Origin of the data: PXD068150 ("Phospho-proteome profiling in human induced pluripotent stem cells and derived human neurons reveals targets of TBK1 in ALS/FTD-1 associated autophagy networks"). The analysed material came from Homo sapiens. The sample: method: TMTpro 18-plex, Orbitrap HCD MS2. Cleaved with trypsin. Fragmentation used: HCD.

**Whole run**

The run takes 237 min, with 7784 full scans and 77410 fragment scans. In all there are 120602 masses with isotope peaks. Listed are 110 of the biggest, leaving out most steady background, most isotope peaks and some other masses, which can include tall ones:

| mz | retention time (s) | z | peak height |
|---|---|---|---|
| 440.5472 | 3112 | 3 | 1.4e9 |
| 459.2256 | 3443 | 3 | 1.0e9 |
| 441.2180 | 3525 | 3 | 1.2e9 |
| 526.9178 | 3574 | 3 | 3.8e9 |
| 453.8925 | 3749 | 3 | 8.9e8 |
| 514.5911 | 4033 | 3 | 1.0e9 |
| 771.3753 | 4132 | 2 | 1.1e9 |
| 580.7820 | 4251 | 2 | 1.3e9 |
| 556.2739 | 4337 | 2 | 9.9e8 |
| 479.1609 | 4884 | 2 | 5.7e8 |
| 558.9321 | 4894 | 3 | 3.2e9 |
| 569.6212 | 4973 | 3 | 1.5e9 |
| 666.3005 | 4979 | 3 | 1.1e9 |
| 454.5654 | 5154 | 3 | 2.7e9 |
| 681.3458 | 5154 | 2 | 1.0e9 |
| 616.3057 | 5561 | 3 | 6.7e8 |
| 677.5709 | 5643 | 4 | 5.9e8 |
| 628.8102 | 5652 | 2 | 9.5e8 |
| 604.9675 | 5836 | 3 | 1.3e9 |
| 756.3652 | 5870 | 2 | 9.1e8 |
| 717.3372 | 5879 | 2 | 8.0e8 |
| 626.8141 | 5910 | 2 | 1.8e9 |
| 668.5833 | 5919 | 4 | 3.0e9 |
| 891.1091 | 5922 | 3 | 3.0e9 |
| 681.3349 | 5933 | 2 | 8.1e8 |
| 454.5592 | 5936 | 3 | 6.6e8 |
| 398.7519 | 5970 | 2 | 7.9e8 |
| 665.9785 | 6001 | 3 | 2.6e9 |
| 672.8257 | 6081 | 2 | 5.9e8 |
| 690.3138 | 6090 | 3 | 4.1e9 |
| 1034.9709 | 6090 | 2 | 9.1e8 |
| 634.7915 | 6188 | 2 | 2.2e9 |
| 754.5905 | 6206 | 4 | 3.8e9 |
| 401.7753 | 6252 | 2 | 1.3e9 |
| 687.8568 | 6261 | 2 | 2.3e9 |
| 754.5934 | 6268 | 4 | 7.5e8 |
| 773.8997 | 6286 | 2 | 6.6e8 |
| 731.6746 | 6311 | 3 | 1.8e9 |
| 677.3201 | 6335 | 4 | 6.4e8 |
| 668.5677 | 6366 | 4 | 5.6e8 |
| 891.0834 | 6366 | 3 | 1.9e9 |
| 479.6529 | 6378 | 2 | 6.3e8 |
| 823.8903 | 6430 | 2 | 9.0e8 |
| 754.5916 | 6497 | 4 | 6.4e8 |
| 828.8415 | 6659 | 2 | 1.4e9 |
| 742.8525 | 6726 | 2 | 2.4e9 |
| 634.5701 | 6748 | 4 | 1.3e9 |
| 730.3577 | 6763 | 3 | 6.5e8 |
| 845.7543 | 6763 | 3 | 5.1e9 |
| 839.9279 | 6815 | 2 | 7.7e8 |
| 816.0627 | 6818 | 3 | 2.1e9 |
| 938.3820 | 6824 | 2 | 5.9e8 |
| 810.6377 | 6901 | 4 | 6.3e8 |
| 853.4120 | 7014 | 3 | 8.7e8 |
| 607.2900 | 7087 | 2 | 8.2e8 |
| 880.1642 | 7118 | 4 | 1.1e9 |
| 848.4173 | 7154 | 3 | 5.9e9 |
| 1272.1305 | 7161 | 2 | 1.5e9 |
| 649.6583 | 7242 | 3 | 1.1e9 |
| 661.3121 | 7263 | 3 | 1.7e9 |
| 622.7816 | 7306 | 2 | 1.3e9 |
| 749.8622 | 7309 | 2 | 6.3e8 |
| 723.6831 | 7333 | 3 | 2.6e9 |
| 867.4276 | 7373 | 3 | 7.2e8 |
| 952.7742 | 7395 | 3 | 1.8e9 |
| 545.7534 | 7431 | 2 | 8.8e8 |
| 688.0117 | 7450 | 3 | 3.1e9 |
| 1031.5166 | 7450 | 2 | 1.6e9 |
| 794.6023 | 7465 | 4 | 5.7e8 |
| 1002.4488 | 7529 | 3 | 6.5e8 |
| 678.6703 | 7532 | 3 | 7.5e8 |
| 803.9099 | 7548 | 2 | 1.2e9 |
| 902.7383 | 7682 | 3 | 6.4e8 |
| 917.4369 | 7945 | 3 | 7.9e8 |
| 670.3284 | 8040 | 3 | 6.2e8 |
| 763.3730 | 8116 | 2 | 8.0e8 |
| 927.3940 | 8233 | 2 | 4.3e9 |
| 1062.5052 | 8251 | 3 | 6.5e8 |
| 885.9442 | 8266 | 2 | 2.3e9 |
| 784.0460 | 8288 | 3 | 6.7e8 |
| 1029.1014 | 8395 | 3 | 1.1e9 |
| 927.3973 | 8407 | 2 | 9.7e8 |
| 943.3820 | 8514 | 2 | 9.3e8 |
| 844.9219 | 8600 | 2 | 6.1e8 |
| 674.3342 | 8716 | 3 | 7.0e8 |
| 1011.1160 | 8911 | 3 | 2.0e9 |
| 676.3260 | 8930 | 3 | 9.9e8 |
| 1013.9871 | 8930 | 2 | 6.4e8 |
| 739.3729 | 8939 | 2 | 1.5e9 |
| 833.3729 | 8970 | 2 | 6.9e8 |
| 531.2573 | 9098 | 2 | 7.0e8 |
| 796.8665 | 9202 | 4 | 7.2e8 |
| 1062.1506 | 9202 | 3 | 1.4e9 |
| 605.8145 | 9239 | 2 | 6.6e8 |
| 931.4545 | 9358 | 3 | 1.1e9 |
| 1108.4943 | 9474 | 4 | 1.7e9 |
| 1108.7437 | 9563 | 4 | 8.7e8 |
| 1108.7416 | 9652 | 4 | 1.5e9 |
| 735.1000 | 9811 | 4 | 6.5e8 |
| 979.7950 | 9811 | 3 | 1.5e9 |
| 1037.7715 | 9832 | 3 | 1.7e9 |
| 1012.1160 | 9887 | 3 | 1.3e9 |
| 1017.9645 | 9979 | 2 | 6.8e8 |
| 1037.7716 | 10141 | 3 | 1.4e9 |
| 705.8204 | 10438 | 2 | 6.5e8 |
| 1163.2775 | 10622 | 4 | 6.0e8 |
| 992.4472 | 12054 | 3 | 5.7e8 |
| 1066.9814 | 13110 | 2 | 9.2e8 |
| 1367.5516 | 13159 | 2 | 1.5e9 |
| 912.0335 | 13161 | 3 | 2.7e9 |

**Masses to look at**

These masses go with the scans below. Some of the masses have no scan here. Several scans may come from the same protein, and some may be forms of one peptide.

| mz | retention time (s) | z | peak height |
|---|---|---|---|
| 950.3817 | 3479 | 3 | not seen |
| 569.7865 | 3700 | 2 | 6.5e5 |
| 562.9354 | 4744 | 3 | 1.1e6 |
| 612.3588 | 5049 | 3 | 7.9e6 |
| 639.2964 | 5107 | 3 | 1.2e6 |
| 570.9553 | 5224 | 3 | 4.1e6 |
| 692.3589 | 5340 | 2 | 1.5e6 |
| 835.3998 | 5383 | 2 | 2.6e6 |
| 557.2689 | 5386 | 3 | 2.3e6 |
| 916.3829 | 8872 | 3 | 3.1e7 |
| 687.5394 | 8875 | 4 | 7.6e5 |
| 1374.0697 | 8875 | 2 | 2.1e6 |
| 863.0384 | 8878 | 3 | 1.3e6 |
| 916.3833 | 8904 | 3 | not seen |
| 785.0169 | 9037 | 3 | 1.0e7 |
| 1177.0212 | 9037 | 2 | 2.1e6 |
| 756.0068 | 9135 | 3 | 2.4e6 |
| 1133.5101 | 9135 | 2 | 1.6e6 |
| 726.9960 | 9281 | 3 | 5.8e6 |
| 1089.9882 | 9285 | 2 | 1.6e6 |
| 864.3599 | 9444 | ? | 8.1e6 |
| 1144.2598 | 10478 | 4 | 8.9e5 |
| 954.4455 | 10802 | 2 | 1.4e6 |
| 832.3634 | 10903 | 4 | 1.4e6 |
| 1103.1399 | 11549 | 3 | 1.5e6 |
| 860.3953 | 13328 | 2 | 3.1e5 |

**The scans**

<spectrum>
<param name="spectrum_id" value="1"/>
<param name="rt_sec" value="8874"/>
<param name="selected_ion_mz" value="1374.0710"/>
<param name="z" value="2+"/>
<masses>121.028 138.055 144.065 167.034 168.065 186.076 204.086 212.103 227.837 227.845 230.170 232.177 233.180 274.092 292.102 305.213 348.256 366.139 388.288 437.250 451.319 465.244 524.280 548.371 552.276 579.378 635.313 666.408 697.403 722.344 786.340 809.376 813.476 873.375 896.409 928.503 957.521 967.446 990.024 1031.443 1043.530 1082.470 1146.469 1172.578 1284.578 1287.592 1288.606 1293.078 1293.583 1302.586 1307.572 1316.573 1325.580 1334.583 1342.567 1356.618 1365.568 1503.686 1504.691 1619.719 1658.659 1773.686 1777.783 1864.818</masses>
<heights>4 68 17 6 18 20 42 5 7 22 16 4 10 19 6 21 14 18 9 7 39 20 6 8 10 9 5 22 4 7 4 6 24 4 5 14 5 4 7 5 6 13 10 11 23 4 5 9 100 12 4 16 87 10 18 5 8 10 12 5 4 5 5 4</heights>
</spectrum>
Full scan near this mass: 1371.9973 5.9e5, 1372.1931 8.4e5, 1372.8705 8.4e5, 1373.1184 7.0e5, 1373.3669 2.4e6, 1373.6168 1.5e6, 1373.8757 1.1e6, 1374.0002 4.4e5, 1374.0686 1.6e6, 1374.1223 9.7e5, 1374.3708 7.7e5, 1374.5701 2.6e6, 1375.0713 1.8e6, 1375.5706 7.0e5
Possible peptides:
#1 (tmtpro)-C(cam)SM(ox)SSSADFS(ph)DEDDFSQK(tmtpro) (0.99)
Labelled peaks: 451.319 y1, 813.476 y4, 666.408 y3, 305.213 cleaved tag, 465.244 b1, 928.503 y5, 1082.470 b8-CH4SO, 1504.691 y10-H3PO4 isotope, 1172.578 y7, 1146.469 b8, 552.276 b2, 1503.686 y10-H3PO4, 579.378 y2, 437.250 a1, 722.344 b4-CH4SO, 524.280 a2, 809.376 b5-CH4SO, 1043.530 y6, 635.313 b3-CH4SO, 1031.443 b7, 1356.618 y9-H3PO4, 1288.606 y8 isotope, 896.409 b6-CH4SO, 786.340 b4, 967.446 b7-CH4SO, 873.375 b5, 1287.592 y8

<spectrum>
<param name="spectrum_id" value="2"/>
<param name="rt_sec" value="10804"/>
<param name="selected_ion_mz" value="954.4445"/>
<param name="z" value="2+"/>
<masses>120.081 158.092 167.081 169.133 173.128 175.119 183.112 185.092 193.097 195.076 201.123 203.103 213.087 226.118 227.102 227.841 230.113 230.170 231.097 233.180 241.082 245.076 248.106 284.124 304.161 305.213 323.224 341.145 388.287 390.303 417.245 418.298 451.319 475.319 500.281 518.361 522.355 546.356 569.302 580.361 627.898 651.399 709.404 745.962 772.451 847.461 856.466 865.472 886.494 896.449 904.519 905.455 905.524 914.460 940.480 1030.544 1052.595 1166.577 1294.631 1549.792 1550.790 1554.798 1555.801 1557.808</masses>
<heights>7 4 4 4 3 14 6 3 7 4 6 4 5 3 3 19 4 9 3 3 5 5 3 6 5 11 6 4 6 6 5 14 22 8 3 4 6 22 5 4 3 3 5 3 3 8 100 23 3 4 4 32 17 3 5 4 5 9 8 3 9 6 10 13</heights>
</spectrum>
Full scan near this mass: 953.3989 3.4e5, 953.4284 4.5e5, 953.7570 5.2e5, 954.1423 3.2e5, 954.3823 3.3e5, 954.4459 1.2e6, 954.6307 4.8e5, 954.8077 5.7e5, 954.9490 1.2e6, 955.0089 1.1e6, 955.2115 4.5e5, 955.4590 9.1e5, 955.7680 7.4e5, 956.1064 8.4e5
Possible peptides:
#1 (tmtpro)-LGAPENSGIS(ph)T(ph)LER (0.90)
#2 (tmtpro)-LGAPENS(ph)GIST(ph)LER (0.10)
The site of the modification is ambiguous.
Labelled peaks, assuming the first: 905.455 precursor-H3PO4(2+), 546.356 b3, 418.298 b1, 175.119 y1, 305.213 cleaved tag, 475.319 b2, 390.303 a1, 304.161 y2, 417.245 y3, 341.145 int PEN, 518.361 a3, 1030.544 b8, 158.092 y1-NH3, 226.118 int GAP, 772.451 b5, 500.281 y4-H3PO4, 886.494 b6

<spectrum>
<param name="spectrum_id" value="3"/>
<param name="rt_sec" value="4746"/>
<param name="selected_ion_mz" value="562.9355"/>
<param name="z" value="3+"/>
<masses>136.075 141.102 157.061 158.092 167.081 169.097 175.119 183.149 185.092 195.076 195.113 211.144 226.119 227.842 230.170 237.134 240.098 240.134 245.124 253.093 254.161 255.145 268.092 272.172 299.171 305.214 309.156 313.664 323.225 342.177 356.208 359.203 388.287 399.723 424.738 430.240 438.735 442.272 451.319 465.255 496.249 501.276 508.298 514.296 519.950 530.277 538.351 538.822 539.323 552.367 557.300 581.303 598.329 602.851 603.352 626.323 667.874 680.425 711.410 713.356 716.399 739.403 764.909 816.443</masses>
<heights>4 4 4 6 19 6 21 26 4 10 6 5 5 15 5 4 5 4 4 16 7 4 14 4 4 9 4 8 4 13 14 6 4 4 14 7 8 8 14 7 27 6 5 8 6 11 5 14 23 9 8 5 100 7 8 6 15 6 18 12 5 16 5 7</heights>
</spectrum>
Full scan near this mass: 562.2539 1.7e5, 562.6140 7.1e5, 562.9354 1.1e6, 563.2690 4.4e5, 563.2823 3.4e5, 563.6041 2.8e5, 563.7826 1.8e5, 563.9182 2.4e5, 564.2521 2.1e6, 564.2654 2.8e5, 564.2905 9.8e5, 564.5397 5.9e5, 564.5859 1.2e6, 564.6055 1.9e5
Possible peptides:
#1 (tmtpro)-HDS(ph)LHDPAAPSR (0.99)
Labelled peaks: 598.329 y6, 496.249 b6-H3PO4(2+), 175.119 y1, 167.081 int PS-H2O, 253.093 int HD, 739.403 b4-H3PO4, 342.177 y3-NH3, 713.356 y7, 530.277 precursor-H3PO4(3+), 305.214 cleaved tag, 557.300 b2, 313.664 b3-H3PO4(2+), 442.272 b1, 438.735 b5-H3PO4(2+), 430.240 y4, 626.323 b3-H3PO4, 158.092 y1-NH3, 501.276 y5, 169.097 int PA, 359.203 y3, 581.303 y6-NH3, 240.134 int PAA, 141.102 int PA-CO, 185.092 int PS, 245.124 y2-NH3

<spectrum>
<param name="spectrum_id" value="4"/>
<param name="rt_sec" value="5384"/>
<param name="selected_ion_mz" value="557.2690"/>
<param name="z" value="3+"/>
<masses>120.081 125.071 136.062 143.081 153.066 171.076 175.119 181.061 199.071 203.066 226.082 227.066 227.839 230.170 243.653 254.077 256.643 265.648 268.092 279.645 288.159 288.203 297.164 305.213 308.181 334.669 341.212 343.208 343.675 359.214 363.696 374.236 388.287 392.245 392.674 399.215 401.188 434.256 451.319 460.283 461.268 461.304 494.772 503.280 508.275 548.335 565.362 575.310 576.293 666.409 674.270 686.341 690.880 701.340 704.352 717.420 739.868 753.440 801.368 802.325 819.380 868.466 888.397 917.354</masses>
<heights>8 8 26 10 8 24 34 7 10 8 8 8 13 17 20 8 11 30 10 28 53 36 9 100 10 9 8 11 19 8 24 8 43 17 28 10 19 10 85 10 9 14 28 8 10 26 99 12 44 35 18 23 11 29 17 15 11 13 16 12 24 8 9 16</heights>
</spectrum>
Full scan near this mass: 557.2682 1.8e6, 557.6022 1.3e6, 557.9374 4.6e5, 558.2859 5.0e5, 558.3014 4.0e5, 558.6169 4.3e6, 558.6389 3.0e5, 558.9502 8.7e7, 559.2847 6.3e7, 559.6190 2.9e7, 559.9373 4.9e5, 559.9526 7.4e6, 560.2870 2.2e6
Possible peptides:
#1 (tmtpro)-SS(ph)DQDSTNK(tmtpro) (0.95)
Labelled peaks: 305.213 cleaved tag, 565.362 y2, 451.319 y1, 576.293 b3-H3PO4, 666.409 y3, 548.335 y2-NH3, 819.380 b5-H3PO4, 674.270 b3, 704.352 b4-H3PO4, 392.245 b1, 917.354 b5, 753.440 y4, 802.325 b4, 461.268 b2-H3PO4, 868.466 y5

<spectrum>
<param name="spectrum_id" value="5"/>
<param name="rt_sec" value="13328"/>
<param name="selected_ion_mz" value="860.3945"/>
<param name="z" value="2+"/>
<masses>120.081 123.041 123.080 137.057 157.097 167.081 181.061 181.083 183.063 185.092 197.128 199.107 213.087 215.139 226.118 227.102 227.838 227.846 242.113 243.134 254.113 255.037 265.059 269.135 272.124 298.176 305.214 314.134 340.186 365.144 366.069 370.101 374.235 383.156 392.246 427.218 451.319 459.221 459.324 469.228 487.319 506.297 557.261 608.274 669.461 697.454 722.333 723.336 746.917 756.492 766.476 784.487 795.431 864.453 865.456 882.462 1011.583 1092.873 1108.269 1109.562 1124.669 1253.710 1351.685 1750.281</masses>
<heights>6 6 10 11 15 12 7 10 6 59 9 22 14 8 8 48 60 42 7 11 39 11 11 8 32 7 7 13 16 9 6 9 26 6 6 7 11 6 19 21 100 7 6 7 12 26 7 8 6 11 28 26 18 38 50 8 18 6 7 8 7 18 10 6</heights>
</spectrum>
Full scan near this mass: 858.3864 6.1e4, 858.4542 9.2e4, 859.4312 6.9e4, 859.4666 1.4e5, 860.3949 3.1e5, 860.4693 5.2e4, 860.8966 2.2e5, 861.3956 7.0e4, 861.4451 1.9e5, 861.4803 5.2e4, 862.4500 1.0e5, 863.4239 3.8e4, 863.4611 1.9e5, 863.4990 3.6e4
Possible peptides:
#1 (tmtpro)-S(ph)LPLSPELESS(ph)P (0.85)
Labelled peaks: 487.319 b2-H3PO4, 185.092 y2-H3PO4, 864.453 b5-H2O, 272.124 y3-H3PO4, 784.487 b5-H3PO4, 697.454 b4-H3PO4, 469.228 int PELE, 795.431 b4, 340.186 int PEL, 314.134 int SPE, 265.059 y2-H2O, 370.101 y3, 882.462 b5, 305.214 cleaved tag, 427.218 int LSPE, 298.176 int PLS

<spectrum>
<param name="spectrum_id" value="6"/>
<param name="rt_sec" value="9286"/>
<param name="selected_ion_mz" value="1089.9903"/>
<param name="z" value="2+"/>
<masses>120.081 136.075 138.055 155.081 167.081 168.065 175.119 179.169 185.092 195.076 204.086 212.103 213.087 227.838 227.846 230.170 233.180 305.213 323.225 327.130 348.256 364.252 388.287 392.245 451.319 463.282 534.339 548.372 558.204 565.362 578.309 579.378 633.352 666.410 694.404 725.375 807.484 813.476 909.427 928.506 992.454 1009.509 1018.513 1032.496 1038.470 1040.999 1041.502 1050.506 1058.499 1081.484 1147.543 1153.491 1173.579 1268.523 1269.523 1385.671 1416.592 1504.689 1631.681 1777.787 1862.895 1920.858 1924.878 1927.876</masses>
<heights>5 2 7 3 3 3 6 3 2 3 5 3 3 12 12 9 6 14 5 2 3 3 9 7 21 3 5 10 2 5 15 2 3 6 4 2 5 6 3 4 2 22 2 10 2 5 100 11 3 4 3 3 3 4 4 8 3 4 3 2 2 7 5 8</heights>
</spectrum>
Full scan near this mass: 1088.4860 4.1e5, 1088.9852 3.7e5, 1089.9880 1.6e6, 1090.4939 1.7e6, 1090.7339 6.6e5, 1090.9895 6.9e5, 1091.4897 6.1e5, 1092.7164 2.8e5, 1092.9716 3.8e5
Compared with scan 1, the neutral mass is about 568.16 Da lighter. Shared peaks include scan 1's y1, y2, y3, y4 and y5. Moved by the same mass: scan 1's b7 to 463.282 (b2 here), b8 to 578.309 (b3 here).
Possible peptides:
#1 (tmtpro)-SADFS(ph)DEDDFSQK(tmtpro) (0.99)
Labelled peaks: 451.319 y1, 578.309 b3, 305.213 cleaved tag, 392.245 b1, 813.476 y4, 666.410 y3, 120.081 imm F, 1040.999 precursor-H3PO4(2+), 1269.523 b9-H3PO4 isotope, 928.506 y5, 1268.523 b9-H3PO4, 1081.484 precursor-NH3(2+), 364.252 a1, 1153.491 b8-H3PO4, 909.427 b6-H3PO4, 463.282 b2, 725.375 b4, 579.378 y2, 1038.470 b7-H3PO4

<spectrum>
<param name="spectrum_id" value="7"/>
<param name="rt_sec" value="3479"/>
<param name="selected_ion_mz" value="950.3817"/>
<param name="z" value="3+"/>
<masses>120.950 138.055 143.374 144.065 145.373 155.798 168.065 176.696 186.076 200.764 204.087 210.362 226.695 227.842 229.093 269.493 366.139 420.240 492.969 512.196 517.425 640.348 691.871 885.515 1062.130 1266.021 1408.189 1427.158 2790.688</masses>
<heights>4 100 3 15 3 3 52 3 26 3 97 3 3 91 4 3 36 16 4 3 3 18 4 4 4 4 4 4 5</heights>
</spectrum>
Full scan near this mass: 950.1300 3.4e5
Possible peptides: none found

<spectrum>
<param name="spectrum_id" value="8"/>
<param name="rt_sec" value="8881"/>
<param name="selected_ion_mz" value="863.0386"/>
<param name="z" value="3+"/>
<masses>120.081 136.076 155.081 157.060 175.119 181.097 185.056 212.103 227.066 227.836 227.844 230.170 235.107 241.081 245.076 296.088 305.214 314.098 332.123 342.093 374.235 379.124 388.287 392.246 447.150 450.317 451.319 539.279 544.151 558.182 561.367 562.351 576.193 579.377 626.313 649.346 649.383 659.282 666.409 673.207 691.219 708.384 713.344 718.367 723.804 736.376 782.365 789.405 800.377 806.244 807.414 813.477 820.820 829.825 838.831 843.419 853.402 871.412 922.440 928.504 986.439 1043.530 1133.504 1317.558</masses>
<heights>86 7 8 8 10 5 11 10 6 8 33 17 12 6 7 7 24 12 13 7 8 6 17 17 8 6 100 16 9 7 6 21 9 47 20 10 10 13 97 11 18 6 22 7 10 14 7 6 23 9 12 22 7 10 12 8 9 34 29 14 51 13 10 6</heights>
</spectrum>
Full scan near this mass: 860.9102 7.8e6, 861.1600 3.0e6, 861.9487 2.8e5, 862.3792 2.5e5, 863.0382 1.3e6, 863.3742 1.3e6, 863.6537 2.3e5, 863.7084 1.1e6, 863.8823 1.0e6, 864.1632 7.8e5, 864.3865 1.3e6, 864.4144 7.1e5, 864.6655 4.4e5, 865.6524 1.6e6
Relative to scan 1, the neutral mass is about 160.03 Da lighter. The peaks in common include that scan's y1, y2, y3, y4, y5 and y6. Shifted by that mass: scan 1's b2 to 392.246 (b1 here), b4 to 626.313 (b3 here), b5 to 713.344 (b4 here), b7 to 871.412 (b6 here), b8 to 986.439 (b7 here).
Possible peptides:
#1 (tmtpro)-SM(ox)SSSADFS(ph)DEDDFSQK(tmtpro) (0.99)
Labelled peaks: 451.319 y1, 666.409 y3, 120.081 imm F, 986.439 b7, 579.377 y2, 871.412 b6, 922.440 b7-CH4SO, 305.214 cleaved tag, 800.377 b5, 813.477 y4, 713.344 b4, 562.351 y2-NH3, 626.313 b3, 392.246 b1, 539.279 b2, 736.376 b5-CH4SO, 928.504 y5, 1043.530 y6, 807.414 b6-CH4SO, 235.107 int FS, 1133.504 b8, 649.383 y3-NH3, 649.346 b4-CH4SO, 853.402 b6-H2O, 843.419 a6, 782.365 b5-H2O, 245.076 int DE, 561.367 y2-H2O, 1317.558 b10-H3PO4, 227.066 int DE-H2O

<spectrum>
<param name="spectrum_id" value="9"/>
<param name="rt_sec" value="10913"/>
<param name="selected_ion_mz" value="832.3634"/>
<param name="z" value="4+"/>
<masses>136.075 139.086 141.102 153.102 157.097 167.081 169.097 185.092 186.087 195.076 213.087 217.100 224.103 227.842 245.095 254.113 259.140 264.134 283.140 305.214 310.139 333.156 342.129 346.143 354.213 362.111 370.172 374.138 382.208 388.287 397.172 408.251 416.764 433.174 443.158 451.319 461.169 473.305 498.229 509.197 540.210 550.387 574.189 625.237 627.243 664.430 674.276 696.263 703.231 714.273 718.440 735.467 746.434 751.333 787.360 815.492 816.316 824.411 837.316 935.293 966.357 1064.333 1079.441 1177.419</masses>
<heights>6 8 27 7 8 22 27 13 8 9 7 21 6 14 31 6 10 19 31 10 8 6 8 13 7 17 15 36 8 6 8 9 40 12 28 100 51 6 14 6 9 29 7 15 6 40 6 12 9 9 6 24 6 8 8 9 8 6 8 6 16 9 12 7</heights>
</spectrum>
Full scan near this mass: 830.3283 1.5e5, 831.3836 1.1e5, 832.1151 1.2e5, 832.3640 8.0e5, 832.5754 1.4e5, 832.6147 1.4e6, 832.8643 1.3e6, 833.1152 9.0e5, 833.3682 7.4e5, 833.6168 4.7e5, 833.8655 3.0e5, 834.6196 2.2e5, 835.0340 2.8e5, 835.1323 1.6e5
Possible peptides: no reliable match

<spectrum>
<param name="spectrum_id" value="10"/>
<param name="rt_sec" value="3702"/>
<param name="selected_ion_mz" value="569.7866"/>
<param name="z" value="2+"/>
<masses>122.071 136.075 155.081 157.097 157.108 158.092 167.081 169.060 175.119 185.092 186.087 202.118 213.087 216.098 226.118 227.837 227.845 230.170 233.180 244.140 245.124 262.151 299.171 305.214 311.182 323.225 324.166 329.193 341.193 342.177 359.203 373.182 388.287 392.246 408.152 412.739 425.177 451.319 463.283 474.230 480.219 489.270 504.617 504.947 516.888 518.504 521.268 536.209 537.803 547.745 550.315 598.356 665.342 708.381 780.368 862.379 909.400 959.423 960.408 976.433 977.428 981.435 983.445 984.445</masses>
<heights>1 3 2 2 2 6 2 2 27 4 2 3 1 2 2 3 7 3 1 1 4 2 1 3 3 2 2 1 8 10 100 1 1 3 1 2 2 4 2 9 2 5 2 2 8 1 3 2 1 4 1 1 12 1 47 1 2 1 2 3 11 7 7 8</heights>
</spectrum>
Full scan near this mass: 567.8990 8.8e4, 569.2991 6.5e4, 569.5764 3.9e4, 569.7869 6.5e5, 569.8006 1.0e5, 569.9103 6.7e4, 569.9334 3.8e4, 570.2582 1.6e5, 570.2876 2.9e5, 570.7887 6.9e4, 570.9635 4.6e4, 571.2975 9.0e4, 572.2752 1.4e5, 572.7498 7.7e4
Possible peptides:
#1 (tmtpro)-SASDDPSR (0.99)
Labelled peaks: 359.203 y3, 780.368 b5, 175.119 y1, 665.342 b4, 342.177 y3-NH3, 474.230 y4, 341.193 y3-H2O, 158.092 y1-NH3, 245.124 y2-NH3, 185.092 int PS, 392.246 b1, 305.214 cleaved tag, 463.283 b2, 167.081 int PS-H2O, 157.108 y1-H2O, 262.151 y2, 157.097 int PS-CO, 244.140 y2-H2O, 550.315 b3, 213.087 int DP

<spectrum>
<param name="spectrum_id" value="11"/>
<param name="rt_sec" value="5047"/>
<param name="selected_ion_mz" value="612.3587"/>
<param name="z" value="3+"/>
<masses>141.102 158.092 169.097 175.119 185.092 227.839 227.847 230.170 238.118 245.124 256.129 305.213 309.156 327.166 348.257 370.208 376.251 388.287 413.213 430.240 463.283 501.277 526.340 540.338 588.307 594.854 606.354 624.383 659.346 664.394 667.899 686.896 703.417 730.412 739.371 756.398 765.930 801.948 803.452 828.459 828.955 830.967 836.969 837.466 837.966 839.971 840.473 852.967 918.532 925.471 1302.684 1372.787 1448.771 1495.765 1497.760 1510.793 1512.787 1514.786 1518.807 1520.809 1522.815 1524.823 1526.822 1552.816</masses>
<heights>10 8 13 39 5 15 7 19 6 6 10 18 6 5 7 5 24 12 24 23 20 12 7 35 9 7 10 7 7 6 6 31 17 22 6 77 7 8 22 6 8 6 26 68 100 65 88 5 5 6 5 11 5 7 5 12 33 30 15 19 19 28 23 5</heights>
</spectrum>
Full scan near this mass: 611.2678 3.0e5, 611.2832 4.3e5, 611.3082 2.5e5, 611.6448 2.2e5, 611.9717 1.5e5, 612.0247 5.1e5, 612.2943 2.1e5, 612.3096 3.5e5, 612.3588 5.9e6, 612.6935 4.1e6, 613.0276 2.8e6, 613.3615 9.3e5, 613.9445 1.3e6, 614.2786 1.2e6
Possible peptides:
#1 (tmtpro)-ASPSK(tmtpro)PASAPASR (0.99)
Labelled peaks: 756.398 y8, 175.119 y1, 540.338 b5(2+), 686.896 y11(2+), 376.251 b1, 413.213 y4-NH3, 430.240 y4, 730.412 y12(2+), 463.283 b2, 305.213 cleaved tag, 703.417 b9(2+), 501.277 y5, 1372.787 y11, 256.129 int PAS, 606.354 precursor-H2O(3+), 588.307 y6, 158.092 y1-NH3, 348.257 a1, 594.854 y9(2+), 624.383 b7(2+), 659.346 y7, 245.124 y2-NH3, 238.118 int PAS-H2O, 667.899 b8(2+), 739.371 y8-NH3, 327.166 int PASA

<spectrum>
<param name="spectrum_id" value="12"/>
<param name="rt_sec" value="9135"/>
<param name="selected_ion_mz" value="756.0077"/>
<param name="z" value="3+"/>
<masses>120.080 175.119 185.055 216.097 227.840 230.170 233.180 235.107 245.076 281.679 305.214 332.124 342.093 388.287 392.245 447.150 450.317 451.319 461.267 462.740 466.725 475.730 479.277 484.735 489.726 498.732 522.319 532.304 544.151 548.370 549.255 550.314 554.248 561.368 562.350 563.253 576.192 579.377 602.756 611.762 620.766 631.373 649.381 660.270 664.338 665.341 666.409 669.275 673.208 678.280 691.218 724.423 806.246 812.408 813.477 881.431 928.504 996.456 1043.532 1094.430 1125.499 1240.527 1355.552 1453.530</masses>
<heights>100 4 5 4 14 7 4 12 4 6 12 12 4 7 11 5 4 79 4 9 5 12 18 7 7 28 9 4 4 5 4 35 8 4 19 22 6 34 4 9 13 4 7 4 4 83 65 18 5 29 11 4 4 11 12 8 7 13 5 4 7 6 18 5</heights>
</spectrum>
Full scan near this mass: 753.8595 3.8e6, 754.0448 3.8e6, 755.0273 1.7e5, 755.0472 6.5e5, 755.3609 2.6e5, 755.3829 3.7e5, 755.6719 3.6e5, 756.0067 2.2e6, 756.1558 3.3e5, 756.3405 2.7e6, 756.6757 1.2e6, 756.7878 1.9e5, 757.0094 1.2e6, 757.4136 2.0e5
Compared with scan 6, the neutral mass is about 87.04 Da heavier. The peaks in common include that scan's b1, y1, y2, y3, y4 and y5. Shifted by that mass: that scan's b2 to 550.314 (b3 here), b3 to 665.341 (b4 here), b4 to 812.408 (b5 here).
Possible peptides:
#1 (tmtpro)-SSADFS(ph)DEDDFSQK(tmtpro) (0.99)
Labelled peaks: 120.080 imm F, 665.341 b4, 451.319 y1, 666.409 y3, 550.314 b3, 579.377 y2, 562.350 y2-NH3, 479.277 b2, 1355.552 b10-H3PO4, 996.456 b7-H3PO4, 305.214 cleaved tag, 813.477 y4, 235.107 int FS, 812.408 b5, 392.245 b1, 522.319 a3, 881.431 b6-H3PO4, 649.381 y3-NH3, 1125.499 b8-H3PO4, 928.504 y5, 1240.527 b9-H3PO4, 281.679 y2-NH3(2+), 1043.532 y6, 1453.530 b10, 216.097 int SQ, 461.267 b2-H2O, 1094.430 b7, 245.076 int DE, 532.304 b3-H2O, 561.368 y2-H2O

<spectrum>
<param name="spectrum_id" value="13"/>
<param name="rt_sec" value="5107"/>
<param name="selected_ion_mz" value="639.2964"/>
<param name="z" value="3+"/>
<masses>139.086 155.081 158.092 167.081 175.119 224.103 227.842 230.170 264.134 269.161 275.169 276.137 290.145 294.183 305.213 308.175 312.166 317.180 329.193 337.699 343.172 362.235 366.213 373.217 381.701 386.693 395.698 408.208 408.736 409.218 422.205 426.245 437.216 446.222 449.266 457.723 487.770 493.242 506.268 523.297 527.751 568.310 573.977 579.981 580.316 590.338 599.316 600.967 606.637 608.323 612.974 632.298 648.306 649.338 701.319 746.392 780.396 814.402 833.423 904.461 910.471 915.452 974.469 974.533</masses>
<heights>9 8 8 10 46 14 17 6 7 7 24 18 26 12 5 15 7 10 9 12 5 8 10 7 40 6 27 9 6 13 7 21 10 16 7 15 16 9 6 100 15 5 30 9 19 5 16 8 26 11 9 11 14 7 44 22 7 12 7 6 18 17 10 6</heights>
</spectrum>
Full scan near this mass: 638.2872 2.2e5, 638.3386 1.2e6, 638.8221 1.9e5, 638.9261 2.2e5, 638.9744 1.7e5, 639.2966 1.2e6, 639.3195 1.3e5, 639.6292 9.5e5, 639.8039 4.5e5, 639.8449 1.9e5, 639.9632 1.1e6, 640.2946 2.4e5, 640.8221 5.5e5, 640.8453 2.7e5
Possible peptides:
#1 (tmtpro)-RGS(ph)SAAASPGS(ph)PPPGR (0.95)
Labelled peaks: 523.297 y5, 175.119 y1, 606.637 precursor-H3PO4(3+), 746.392 y8-H3PO4, 426.245 y4, 487.770 b8-H3PO4(2+), 527.751 b8-H2O(2+), 457.723 b6(2+), 648.306 b11-H3PO4(2+), 409.218 y4-NH3, 337.699 b4-H3PO4(2+), 294.183 b3-H3PO4(2+), 493.242 b7(2+), 329.193 y3, 155.081 int PG, 158.092 y1-NH3, 833.423 y9-H3PO4, 373.217 b5-H3PO4(2+), 422.205 b5(2+), 312.166 y3-NH3, 649.338 y7-H3PO4, 974.533 b8-H3PO4, 904.461 y10-H3PO4, 408.736 b6-H3PO4(2+), 506.268 y5-NH3, 305.213 cleaved tag, 343.172 b3(2+)

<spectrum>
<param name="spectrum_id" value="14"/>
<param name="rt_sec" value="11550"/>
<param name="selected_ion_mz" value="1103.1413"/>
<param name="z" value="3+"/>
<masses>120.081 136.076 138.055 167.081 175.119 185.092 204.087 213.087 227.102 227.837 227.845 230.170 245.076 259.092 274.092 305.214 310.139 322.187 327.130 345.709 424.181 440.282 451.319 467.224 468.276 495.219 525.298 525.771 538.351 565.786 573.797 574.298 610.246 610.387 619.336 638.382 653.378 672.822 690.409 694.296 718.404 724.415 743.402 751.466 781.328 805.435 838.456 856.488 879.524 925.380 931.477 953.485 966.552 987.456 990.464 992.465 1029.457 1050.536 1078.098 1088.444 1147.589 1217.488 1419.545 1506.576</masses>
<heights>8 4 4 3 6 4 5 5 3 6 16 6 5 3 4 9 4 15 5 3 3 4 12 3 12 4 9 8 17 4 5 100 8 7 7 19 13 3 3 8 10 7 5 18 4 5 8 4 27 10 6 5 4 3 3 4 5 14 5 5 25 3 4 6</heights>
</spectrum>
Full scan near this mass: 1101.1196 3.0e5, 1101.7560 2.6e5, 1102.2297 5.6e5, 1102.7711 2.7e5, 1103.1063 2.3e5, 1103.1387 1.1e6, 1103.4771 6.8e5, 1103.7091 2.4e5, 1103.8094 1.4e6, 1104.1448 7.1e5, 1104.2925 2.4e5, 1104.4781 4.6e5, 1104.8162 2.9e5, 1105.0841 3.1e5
Possible peptides:
#1 (tmtpro)-YGLLQSS(ph)DNS(ph)EDEEEPPDNADSK(tmtpro) (0.85)
#2 (tmtpro)-YGLLQS(ph)S(ph)DNSEDEEEPPDNADSK(tmtpro) (0.05)
#3 (tmtpro)-YGLLQS(ph)SDNS(ph)EDEEEPPDNADSK(tmtpro) (0.05)
The site of the modification is ambiguous.
Labelled peaks, assuming the first: 574.298 y8(2+), 879.524 b5, 1147.589 y8, 638.382 b3, 751.466 b4, 538.351 y2, 1050.536 y7, 653.378 y3, 468.276 b1, 451.319 y1, 525.298 b2, 305.214 cleaved tag, 525.771 y7(2+), 838.456 y5, 610.246 int PPDNAD, 724.415 y4, 610.387 a3, 213.087 int PD, 245.076 int ED, 953.485 y6, 327.130 int PDN, 966.552 b6, 310.139 int PPD, 440.282 a1, 136.076 imm Y, 495.219 int PPDNA, 185.092 int PD-CO, 565.786 y8-NH3(2+), 424.181 int PPDN, 259.092 int EE, 227.102 int EP

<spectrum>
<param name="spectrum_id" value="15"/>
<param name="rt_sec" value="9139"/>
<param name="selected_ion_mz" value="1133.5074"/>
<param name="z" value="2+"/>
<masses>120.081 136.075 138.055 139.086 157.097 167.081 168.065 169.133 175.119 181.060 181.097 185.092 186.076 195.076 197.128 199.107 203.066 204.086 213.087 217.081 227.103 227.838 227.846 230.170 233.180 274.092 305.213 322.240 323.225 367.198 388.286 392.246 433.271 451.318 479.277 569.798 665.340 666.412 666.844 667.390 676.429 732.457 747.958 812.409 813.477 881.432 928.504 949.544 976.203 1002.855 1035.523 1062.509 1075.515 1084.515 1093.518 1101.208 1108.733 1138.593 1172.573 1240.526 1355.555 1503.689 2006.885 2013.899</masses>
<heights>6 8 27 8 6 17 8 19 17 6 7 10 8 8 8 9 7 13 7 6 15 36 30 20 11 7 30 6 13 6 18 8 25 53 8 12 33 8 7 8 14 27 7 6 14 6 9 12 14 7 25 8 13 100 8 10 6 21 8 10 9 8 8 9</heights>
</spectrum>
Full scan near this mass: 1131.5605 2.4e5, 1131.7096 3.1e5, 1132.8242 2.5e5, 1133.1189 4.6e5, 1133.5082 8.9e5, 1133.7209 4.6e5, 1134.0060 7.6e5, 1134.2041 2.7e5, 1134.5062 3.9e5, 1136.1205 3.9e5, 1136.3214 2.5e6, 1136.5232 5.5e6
Same neutral mass as scan 12, in a different charge state and at about the same time. Recurring here: that scan's b1, b2, b4, b5, y1, y3, y4 and y5.
Possible peptides:
#1 (tmtpro)-SSADFS(ph)DEDDFSQK(tmtpro) (0.99)
Labelled peaks: 1084.515 precursor-H3PO4(2+), 451.318 y1, 665.340 b4, 305.213 cleaved tag, 813.477 y4, 1240.526 b9-H3PO4, 1355.555 b10-H3PO4, 928.504 y5, 666.412 y3, 392.246 b1, 479.277 b2, 1172.573 y7, 1503.689 y10-H3PO4, 120.081 imm F, 812.409 b5, 881.432 b6-H3PO4

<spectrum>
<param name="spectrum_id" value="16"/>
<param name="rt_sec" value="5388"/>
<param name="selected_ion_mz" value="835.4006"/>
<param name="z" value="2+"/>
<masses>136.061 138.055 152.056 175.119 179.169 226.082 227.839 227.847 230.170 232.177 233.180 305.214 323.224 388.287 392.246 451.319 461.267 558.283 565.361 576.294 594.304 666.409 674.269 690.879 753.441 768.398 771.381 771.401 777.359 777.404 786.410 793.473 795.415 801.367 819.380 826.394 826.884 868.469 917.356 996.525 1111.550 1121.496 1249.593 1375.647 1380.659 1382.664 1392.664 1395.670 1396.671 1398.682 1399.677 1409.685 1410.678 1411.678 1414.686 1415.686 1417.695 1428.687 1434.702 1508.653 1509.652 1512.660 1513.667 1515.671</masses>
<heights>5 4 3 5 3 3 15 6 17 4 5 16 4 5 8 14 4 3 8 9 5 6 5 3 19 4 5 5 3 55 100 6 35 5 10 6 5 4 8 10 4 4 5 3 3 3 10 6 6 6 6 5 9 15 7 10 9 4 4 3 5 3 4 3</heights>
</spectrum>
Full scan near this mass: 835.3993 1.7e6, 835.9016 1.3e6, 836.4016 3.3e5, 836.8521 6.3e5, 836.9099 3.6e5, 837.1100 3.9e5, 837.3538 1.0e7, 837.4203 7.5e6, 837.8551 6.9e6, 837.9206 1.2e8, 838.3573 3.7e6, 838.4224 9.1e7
Same neutral mass as scan 4, at another charge and at about the same time. Shared peaks include scan 4's b1, b3, b5, y1, y2, y3, y4 and y5.
Possible peptides:
#1 (tmtpro)-SS(ph)DQDSTNK(tmtpro) (0.95)
Labelled peaks: 786.410 precursor-H3PO4(2+), 753.441 y4, 305.214 cleaved tag, 451.319 y1, 996.525 y6, 819.380 b5-H3PO4, 576.294 b3-H3PO4, 917.356 b5, 392.246 b1, 565.361 y2, 826.394 precursor-H2O(2+), 666.409 y3, 826.884 precursor-NH3(2+), 674.269 b3, 1121.496 b8-H3PO4, 461.267 b2-H3PO4, 1111.550 y7, 868.469 y5

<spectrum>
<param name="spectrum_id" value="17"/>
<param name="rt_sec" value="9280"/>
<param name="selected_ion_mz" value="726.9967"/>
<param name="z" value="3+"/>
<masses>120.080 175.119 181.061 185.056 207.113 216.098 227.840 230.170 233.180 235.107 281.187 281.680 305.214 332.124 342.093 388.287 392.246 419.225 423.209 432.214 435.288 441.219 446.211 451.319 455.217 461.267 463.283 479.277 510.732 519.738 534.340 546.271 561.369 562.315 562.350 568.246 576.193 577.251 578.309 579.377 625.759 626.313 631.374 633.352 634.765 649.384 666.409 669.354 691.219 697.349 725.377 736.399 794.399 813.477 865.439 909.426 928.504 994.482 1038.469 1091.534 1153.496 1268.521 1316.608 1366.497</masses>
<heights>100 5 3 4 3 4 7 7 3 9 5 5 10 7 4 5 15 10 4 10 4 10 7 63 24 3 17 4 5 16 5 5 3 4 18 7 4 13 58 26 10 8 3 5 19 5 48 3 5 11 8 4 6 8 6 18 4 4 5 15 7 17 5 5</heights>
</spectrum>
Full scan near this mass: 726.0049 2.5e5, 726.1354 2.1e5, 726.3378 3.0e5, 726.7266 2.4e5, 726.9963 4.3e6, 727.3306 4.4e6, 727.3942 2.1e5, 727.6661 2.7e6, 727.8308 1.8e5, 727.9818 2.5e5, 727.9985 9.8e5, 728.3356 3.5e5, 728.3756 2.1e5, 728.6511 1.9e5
The same neutral mass as scan 6, in a different charge state and at about the same time. Recurring here: scan 6's b2, b3, b4, y1, y2, y3, y4 and y5.
Possible peptides:
#1 (tmtpro)-SADFS(ph)DEDDFSQK(tmtpro) (0.99)
Labelled peaks: 120.080 imm F, 451.319 y1, 578.309 b3, 666.409 y3, 579.377 y2, 909.426 b6-H3PO4, 562.350 y2-NH3, 463.283 b2, 1268.521 b9-H3PO4, 392.246 b1, 305.214 cleaved tag, 235.107 int FS, 725.377 b4, 813.477 y4, 1153.496 b8-H3PO4, 794.399 b5-H3PO4, 1038.469 b7-H3PO4, 1366.497 b9, 281.680 y2-NH3(2+), 649.384 y3-NH3, 435.288 a2, 928.504 y5, 216.098 int SQ, 561.369 y2-H2O, 207.113 int FS-CO

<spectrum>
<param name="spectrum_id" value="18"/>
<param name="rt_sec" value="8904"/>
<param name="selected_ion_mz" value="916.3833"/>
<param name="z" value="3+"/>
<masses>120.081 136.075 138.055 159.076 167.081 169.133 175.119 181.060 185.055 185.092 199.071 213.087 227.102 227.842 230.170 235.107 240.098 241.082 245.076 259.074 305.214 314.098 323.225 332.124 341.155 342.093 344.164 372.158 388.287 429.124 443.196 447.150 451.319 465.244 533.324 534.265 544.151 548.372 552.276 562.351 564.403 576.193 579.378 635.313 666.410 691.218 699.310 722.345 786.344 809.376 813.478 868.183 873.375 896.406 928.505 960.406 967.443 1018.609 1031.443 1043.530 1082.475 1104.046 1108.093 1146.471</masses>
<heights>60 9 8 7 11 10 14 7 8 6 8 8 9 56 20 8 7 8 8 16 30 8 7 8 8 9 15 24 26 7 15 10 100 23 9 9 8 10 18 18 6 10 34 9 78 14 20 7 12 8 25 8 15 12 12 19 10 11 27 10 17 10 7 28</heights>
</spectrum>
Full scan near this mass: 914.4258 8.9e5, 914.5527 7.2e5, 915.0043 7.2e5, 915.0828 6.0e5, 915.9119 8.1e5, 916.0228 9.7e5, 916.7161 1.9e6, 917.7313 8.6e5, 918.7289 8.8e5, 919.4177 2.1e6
The same neutral mass as scan 1, at another charge. Shared peaks include scan 1's b7, b8, y1, y2, y3, y4, y5 and y6.
Possible peptides:
#1 (tmtpro)-C(cam)SM(ox)SSSADFS(ph)DEDDFSQK(tmtpro) (0.99)
Labelled peaks: 451.319 y1, 666.410 y3, 120.081 imm F, 579.378 y2, 305.214 cleaved tag, 1146.471 b8, 1031.443 b7, 813.478 y4, 465.244 b1, 699.310 b3, 960.406 b6, 552.276 b2, 562.351 y2-NH3, 1082.475 b8-CH4SO, 873.375 b5, 928.505 y5, 786.344 b4, 896.406 b6-CH4SO, 1043.530 y6, 967.443 b7-CH4SO, 635.313 b3-CH4SO, 534.265 b2-H2O, 245.076 int DE, 809.376 b5-CH4SO, 235.107 int FS, 159.076 int SA, 722.345 b4-CH4SO

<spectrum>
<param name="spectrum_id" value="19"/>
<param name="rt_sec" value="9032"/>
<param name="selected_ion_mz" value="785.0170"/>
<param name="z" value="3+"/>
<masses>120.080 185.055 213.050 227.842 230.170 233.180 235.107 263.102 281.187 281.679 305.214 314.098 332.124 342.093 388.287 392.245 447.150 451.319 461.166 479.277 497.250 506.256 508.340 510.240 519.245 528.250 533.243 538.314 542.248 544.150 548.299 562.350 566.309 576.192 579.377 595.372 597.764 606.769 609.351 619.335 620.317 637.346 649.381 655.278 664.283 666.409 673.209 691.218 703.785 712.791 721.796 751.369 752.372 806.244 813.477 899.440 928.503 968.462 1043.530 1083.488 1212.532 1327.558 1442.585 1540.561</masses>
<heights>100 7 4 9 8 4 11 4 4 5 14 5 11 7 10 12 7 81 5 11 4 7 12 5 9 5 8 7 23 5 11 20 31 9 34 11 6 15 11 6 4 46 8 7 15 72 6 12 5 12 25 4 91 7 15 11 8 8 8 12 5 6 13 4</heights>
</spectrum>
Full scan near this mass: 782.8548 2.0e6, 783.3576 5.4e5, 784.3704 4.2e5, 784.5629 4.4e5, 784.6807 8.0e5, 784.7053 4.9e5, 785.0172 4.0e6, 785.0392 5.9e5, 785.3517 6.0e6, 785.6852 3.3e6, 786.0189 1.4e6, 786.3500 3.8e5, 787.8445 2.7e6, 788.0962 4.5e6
Against scan 12, the neutral mass is about 87.03 Da heavier. Shared peaks include that scan's b1, b2, y1, y2, y3, y4, y5 and y6. Shifted by that mass: that scan's b3 to 637.346 (b4 here), b4 to 752.372 (b5 here), b5 to 899.440 (b6 here), b10 to 1540.561 (b11 here).
Possible peptides:
#1 (tmtpro)-SSSADFS(ph)DEDDFSQK(tmtpro) (0.99)
Labelled peaks: 120.080 imm F, 752.372 b5, 451.319 y1, 666.409 y3, 637.346 b4, 579.377 y2, 566.309 b3, 562.350 y2-NH3, 813.477 y4, 305.214 cleaved tag, 1442.585 b11-H3PO4, 1083.488 b8-H3PO4, 392.245 b1, 235.107 int FS, 479.277 b2, 899.440 b6, 609.351 a4, 548.299 b3-H2O, 1043.530 y6, 928.503 y5, 649.381 y3-NH3, 968.462 b7-H3PO4, 538.314 a3, 1327.558 b10-H3PO4, 619.335 b4-H2O, 1212.532 b9-H3PO4, 281.679 y2-NH3(2+), 1540.561 b11, 263.102 int DF

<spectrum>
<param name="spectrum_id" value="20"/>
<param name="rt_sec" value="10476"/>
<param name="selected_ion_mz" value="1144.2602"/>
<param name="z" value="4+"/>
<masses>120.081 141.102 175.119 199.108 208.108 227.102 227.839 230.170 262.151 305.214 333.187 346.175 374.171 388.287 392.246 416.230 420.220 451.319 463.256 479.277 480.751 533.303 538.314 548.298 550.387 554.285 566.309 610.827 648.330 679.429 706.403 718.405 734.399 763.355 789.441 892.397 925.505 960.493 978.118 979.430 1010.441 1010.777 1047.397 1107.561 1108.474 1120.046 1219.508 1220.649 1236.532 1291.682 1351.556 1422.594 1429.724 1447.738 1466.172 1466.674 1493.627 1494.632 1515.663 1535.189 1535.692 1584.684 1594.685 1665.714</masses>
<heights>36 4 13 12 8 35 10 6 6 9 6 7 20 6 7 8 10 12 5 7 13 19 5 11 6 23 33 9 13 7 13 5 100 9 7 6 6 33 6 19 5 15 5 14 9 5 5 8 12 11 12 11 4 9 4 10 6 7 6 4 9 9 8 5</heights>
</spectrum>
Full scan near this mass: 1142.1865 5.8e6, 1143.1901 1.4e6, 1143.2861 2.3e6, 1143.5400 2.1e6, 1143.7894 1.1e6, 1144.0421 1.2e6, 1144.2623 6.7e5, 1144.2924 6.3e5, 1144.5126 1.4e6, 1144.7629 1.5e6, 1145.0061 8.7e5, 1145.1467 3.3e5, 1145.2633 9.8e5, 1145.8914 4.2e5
Possible peptides:
#1 (tmtpro)-SSSPAPEFLASS(ph)PPDNK(tmtpro)S(ph)PDEATAADQESEDDLSASR (0.85)
#2 (tmtpro)-SSSPAPEFLAS(ph)SPPDNK(tmtpro)S(ph)PDEATAADQESEDDLSASR (0.10)
The site of the modification is ambiguous.
Labelled peaks, assuming the first: 734.399 b5, 120.081 imm F, 227.102 int PE, 566.309 b3, 960.493 b7, 374.171 int PEF, 979.430 y9, 533.303 y5, 1010.777 y25(3+) isotope, 1107.561 b8, 706.403 a5, 648.330 y6, 175.119 y1, 1236.532 y11, 199.108 int PE-CO, 1351.556 y12, 548.298 b3-H2O, 1291.682 b10, 1422.594 y13, 1466.674 y25-H3PO4(2+) isotope, 420.220 y4, 1108.474 y10, 305.214 cleaved tag, 763.355 y7, 1447.738 b12-H3PO4, 1220.649 b9, 1594.685 y15, 1494.632 y14 isotope, 479.277 b2, 392.246 b1, 1493.627 y14, 262.151 y2, 333.187 y3, 892.397 y8, 1219.508 y11-NH3, 538.314 a3, 1010.441 y25(3+), 1665.714 y16, 1466.172 y25-H3PO4(2+)

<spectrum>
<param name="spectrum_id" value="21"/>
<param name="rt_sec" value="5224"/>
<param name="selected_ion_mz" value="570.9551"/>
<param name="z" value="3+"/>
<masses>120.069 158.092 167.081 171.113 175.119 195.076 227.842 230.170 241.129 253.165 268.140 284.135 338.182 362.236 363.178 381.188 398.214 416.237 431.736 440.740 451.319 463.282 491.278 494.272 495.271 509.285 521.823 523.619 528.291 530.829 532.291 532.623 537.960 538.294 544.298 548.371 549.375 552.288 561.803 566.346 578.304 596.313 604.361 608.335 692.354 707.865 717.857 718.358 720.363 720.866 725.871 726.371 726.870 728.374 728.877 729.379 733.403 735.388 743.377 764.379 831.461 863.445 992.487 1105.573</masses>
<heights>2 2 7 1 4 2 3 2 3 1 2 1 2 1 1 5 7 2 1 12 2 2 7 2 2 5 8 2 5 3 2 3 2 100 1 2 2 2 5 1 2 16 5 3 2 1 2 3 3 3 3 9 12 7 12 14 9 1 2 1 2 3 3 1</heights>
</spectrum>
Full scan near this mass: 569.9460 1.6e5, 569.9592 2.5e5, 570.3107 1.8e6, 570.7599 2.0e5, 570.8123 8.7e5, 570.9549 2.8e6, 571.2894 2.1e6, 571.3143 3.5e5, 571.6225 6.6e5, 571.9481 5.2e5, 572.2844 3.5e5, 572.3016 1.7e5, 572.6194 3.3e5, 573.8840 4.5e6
Possible peptides:
#1 (tmtpro)-GEIEQRPTPGS(ph)R (0.95)
#2 (tmtpro)-GEIEQRPT(ph)PGSR (0.05)
The site of the modification is ambiguous.
Labelled peaks, assuming the first: 538.294 precursor-H3PO4(3+), 596.313 y6-H3PO4, 440.740 y8-H3PO4(2+), 733.403 b4, 491.278 b2, 398.214 y4-H3PO4, 561.803 y10-H3PO4(2+), 604.361 b3, 509.285 b6(2+), 175.119 y1, 608.335 b8(2+), 158.092 y1-NH3, 463.282 a2, 362.236 b1

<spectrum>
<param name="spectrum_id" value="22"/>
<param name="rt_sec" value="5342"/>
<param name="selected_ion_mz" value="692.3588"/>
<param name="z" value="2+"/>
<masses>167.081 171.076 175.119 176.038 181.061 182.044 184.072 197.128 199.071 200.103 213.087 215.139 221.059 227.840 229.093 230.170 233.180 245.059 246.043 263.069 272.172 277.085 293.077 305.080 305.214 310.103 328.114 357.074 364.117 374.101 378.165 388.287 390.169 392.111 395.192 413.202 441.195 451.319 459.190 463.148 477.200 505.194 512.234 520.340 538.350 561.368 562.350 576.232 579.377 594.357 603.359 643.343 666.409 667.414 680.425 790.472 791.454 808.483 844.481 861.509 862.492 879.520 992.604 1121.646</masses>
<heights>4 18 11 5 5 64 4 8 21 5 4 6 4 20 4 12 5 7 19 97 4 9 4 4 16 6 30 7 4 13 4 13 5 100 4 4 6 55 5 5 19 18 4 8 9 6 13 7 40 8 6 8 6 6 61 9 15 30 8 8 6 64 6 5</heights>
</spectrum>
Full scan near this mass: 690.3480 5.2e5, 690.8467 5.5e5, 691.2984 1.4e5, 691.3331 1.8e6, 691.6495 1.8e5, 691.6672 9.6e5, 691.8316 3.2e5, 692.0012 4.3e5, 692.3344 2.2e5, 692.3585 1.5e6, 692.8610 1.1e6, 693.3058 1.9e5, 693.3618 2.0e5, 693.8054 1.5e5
Possible peptides:
#1 DM(ox)EIAQTQK(tmtpro) (0.99)
Labelled peaks: 392.111 b3, 263.069 b2, 879.520 y5, 680.425 y3, 451.319 y1, 579.377 y2, 808.483 y4, 328.114 b3-CH4SO, 199.071 b2-CH4SO, 477.200 a4, 505.194 b4, 305.214 cleaved tag, 791.454 y4-NH3, 562.350 y2-NH3, 374.101 b3-H2O, 277.085 int M(ox)E, 790.472 y4-H2O, 861.509 y5-H2O, 245.059 b2-H2O, 576.232 b5, 862.492 y5-NH3, 561.368 y2-H2O, 441.195 b4-CH4SO, 992.604 y6, 200.103 int AQ, 390.169 int M(ox)EI, 1121.646 y7, 364.117 a3, 512.234 b5-CH4SO

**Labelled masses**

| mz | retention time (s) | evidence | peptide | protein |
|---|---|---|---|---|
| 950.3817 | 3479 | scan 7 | not assigned | - |
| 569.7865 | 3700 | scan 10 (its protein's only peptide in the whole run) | (tmtpro)-SASDDPSR | GFPT2 (rests on one peptide) |
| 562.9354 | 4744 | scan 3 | (tmtpro)-HDS(ph)LHDPAAPSR | ANKS1A |
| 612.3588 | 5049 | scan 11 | (tmtpro)-ASPSK(tmtpro)PASAPASR | MAP4 |
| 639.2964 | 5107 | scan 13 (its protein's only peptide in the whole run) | (tmtpro)-RGS(ph)SAAASPGS(ph)PPPGR | STK32C (rests on one peptide) |
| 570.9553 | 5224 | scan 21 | (tmtpro)-GEIEQRPTPGS(ph)R (site uncertain) | FARP1 |
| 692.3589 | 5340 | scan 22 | DM(ox)EIAQTQK(tmtpro) | MAP4 |
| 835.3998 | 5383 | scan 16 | (tmtpro)-SS(ph)DQDSTNK(tmtpro) | ANKS1A |
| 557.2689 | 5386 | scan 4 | (tmtpro)-SS(ph)DQDSTNK(tmtpro) | ANKS1A |
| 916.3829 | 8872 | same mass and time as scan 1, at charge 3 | (tmtpro)-C(cam)SM(ox)SSSADFS(ph)DEDDFSQK(tmtpro) | DST |
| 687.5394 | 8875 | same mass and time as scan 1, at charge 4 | (tmtpro)-C(cam)SM(ox)SSSADFS(ph)DEDDFSQK(tmtpro) | DST |
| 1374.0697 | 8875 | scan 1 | (tmtpro)-C(cam)SM(ox)SSSADFS(ph)DEDDFSQK(tmtpro) | DST |
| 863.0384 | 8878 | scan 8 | (tmtpro)-SM(ox)SSSADFS(ph)DEDDFSQK(tmtpro) | DST |
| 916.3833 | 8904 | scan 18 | (tmtpro)-C(cam)SM(ox)SSSADFS(ph)DEDDFSQK(tmtpro) | DST |
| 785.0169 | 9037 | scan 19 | (tmtpro)-SSSADFS(ph)DEDDFSQK(tmtpro) | DST |
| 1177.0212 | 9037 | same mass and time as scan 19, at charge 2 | (tmtpro)-SSSADFS(ph)DEDDFSQK(tmtpro) | DST |
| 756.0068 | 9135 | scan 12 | (tmtpro)-SSADFS(ph)DEDDFSQK(tmtpro) | DST |
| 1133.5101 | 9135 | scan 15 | (tmtpro)-SSADFS(ph)DEDDFSQK(tmtpro) | DST |
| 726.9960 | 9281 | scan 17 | (tmtpro)-SADFS(ph)DEDDFSQK(tmtpro) | DST |
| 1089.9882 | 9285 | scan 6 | (tmtpro)-SADFS(ph)DEDDFSQK(tmtpro) | DST |
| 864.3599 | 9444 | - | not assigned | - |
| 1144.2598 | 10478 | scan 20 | (tmtpro)-SSSPAPEFLASS(ph)PPDNK(tmtpro)S(ph)PDEATAADQESEDDLSASR (site uncertain) | FARP1 |
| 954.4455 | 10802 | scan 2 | (tmtpro)-LGAPENSGIS(ph)T(ph)LER (site uncertain) | FARP1 |
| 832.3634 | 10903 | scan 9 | not assigned | - |
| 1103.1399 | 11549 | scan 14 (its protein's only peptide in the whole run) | (tmtpro)-YGLLQSS(ph)DNS(ph)EDEEEPPDNADSK(tmtpro) (site uncertain) | STIL (rests on one peptide) |
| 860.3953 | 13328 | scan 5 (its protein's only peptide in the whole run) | (tmtpro)-S(ph)LPLSPELESS(ph)P | CDC42BPG (rests on one peptide) |

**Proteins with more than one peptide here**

- Scans 1, 6, 8, 12, 15, 17, 18 and 19: 5 peptides of Isoform 6 of Dystonin (DST, Q03001-11). These scans cover residues 148-165 of its 224 residues.
- Scans 2, 20 and 21: 3 peptides of FERM, ARHGEF and pleckstrin domain-containing protein 1 (FARP1, Q9Y4F1). These scans cover residues 2-27 and 861-897 of its 1045 residues.
- Scans 3, 4 and 16: 2 peptides of Ankyrin repeat and SAM domain-containing protein 1A (ANKS1A, Q92625). These scans cover residues 381-389 and 885-896 of its 1134 residues.
- Scans 11 and 22: 2 peptides of Microtubule-associated protein 4 (MAP4, P27816). These scans cover residues 591-599 and 786-798 of its 1152 residues.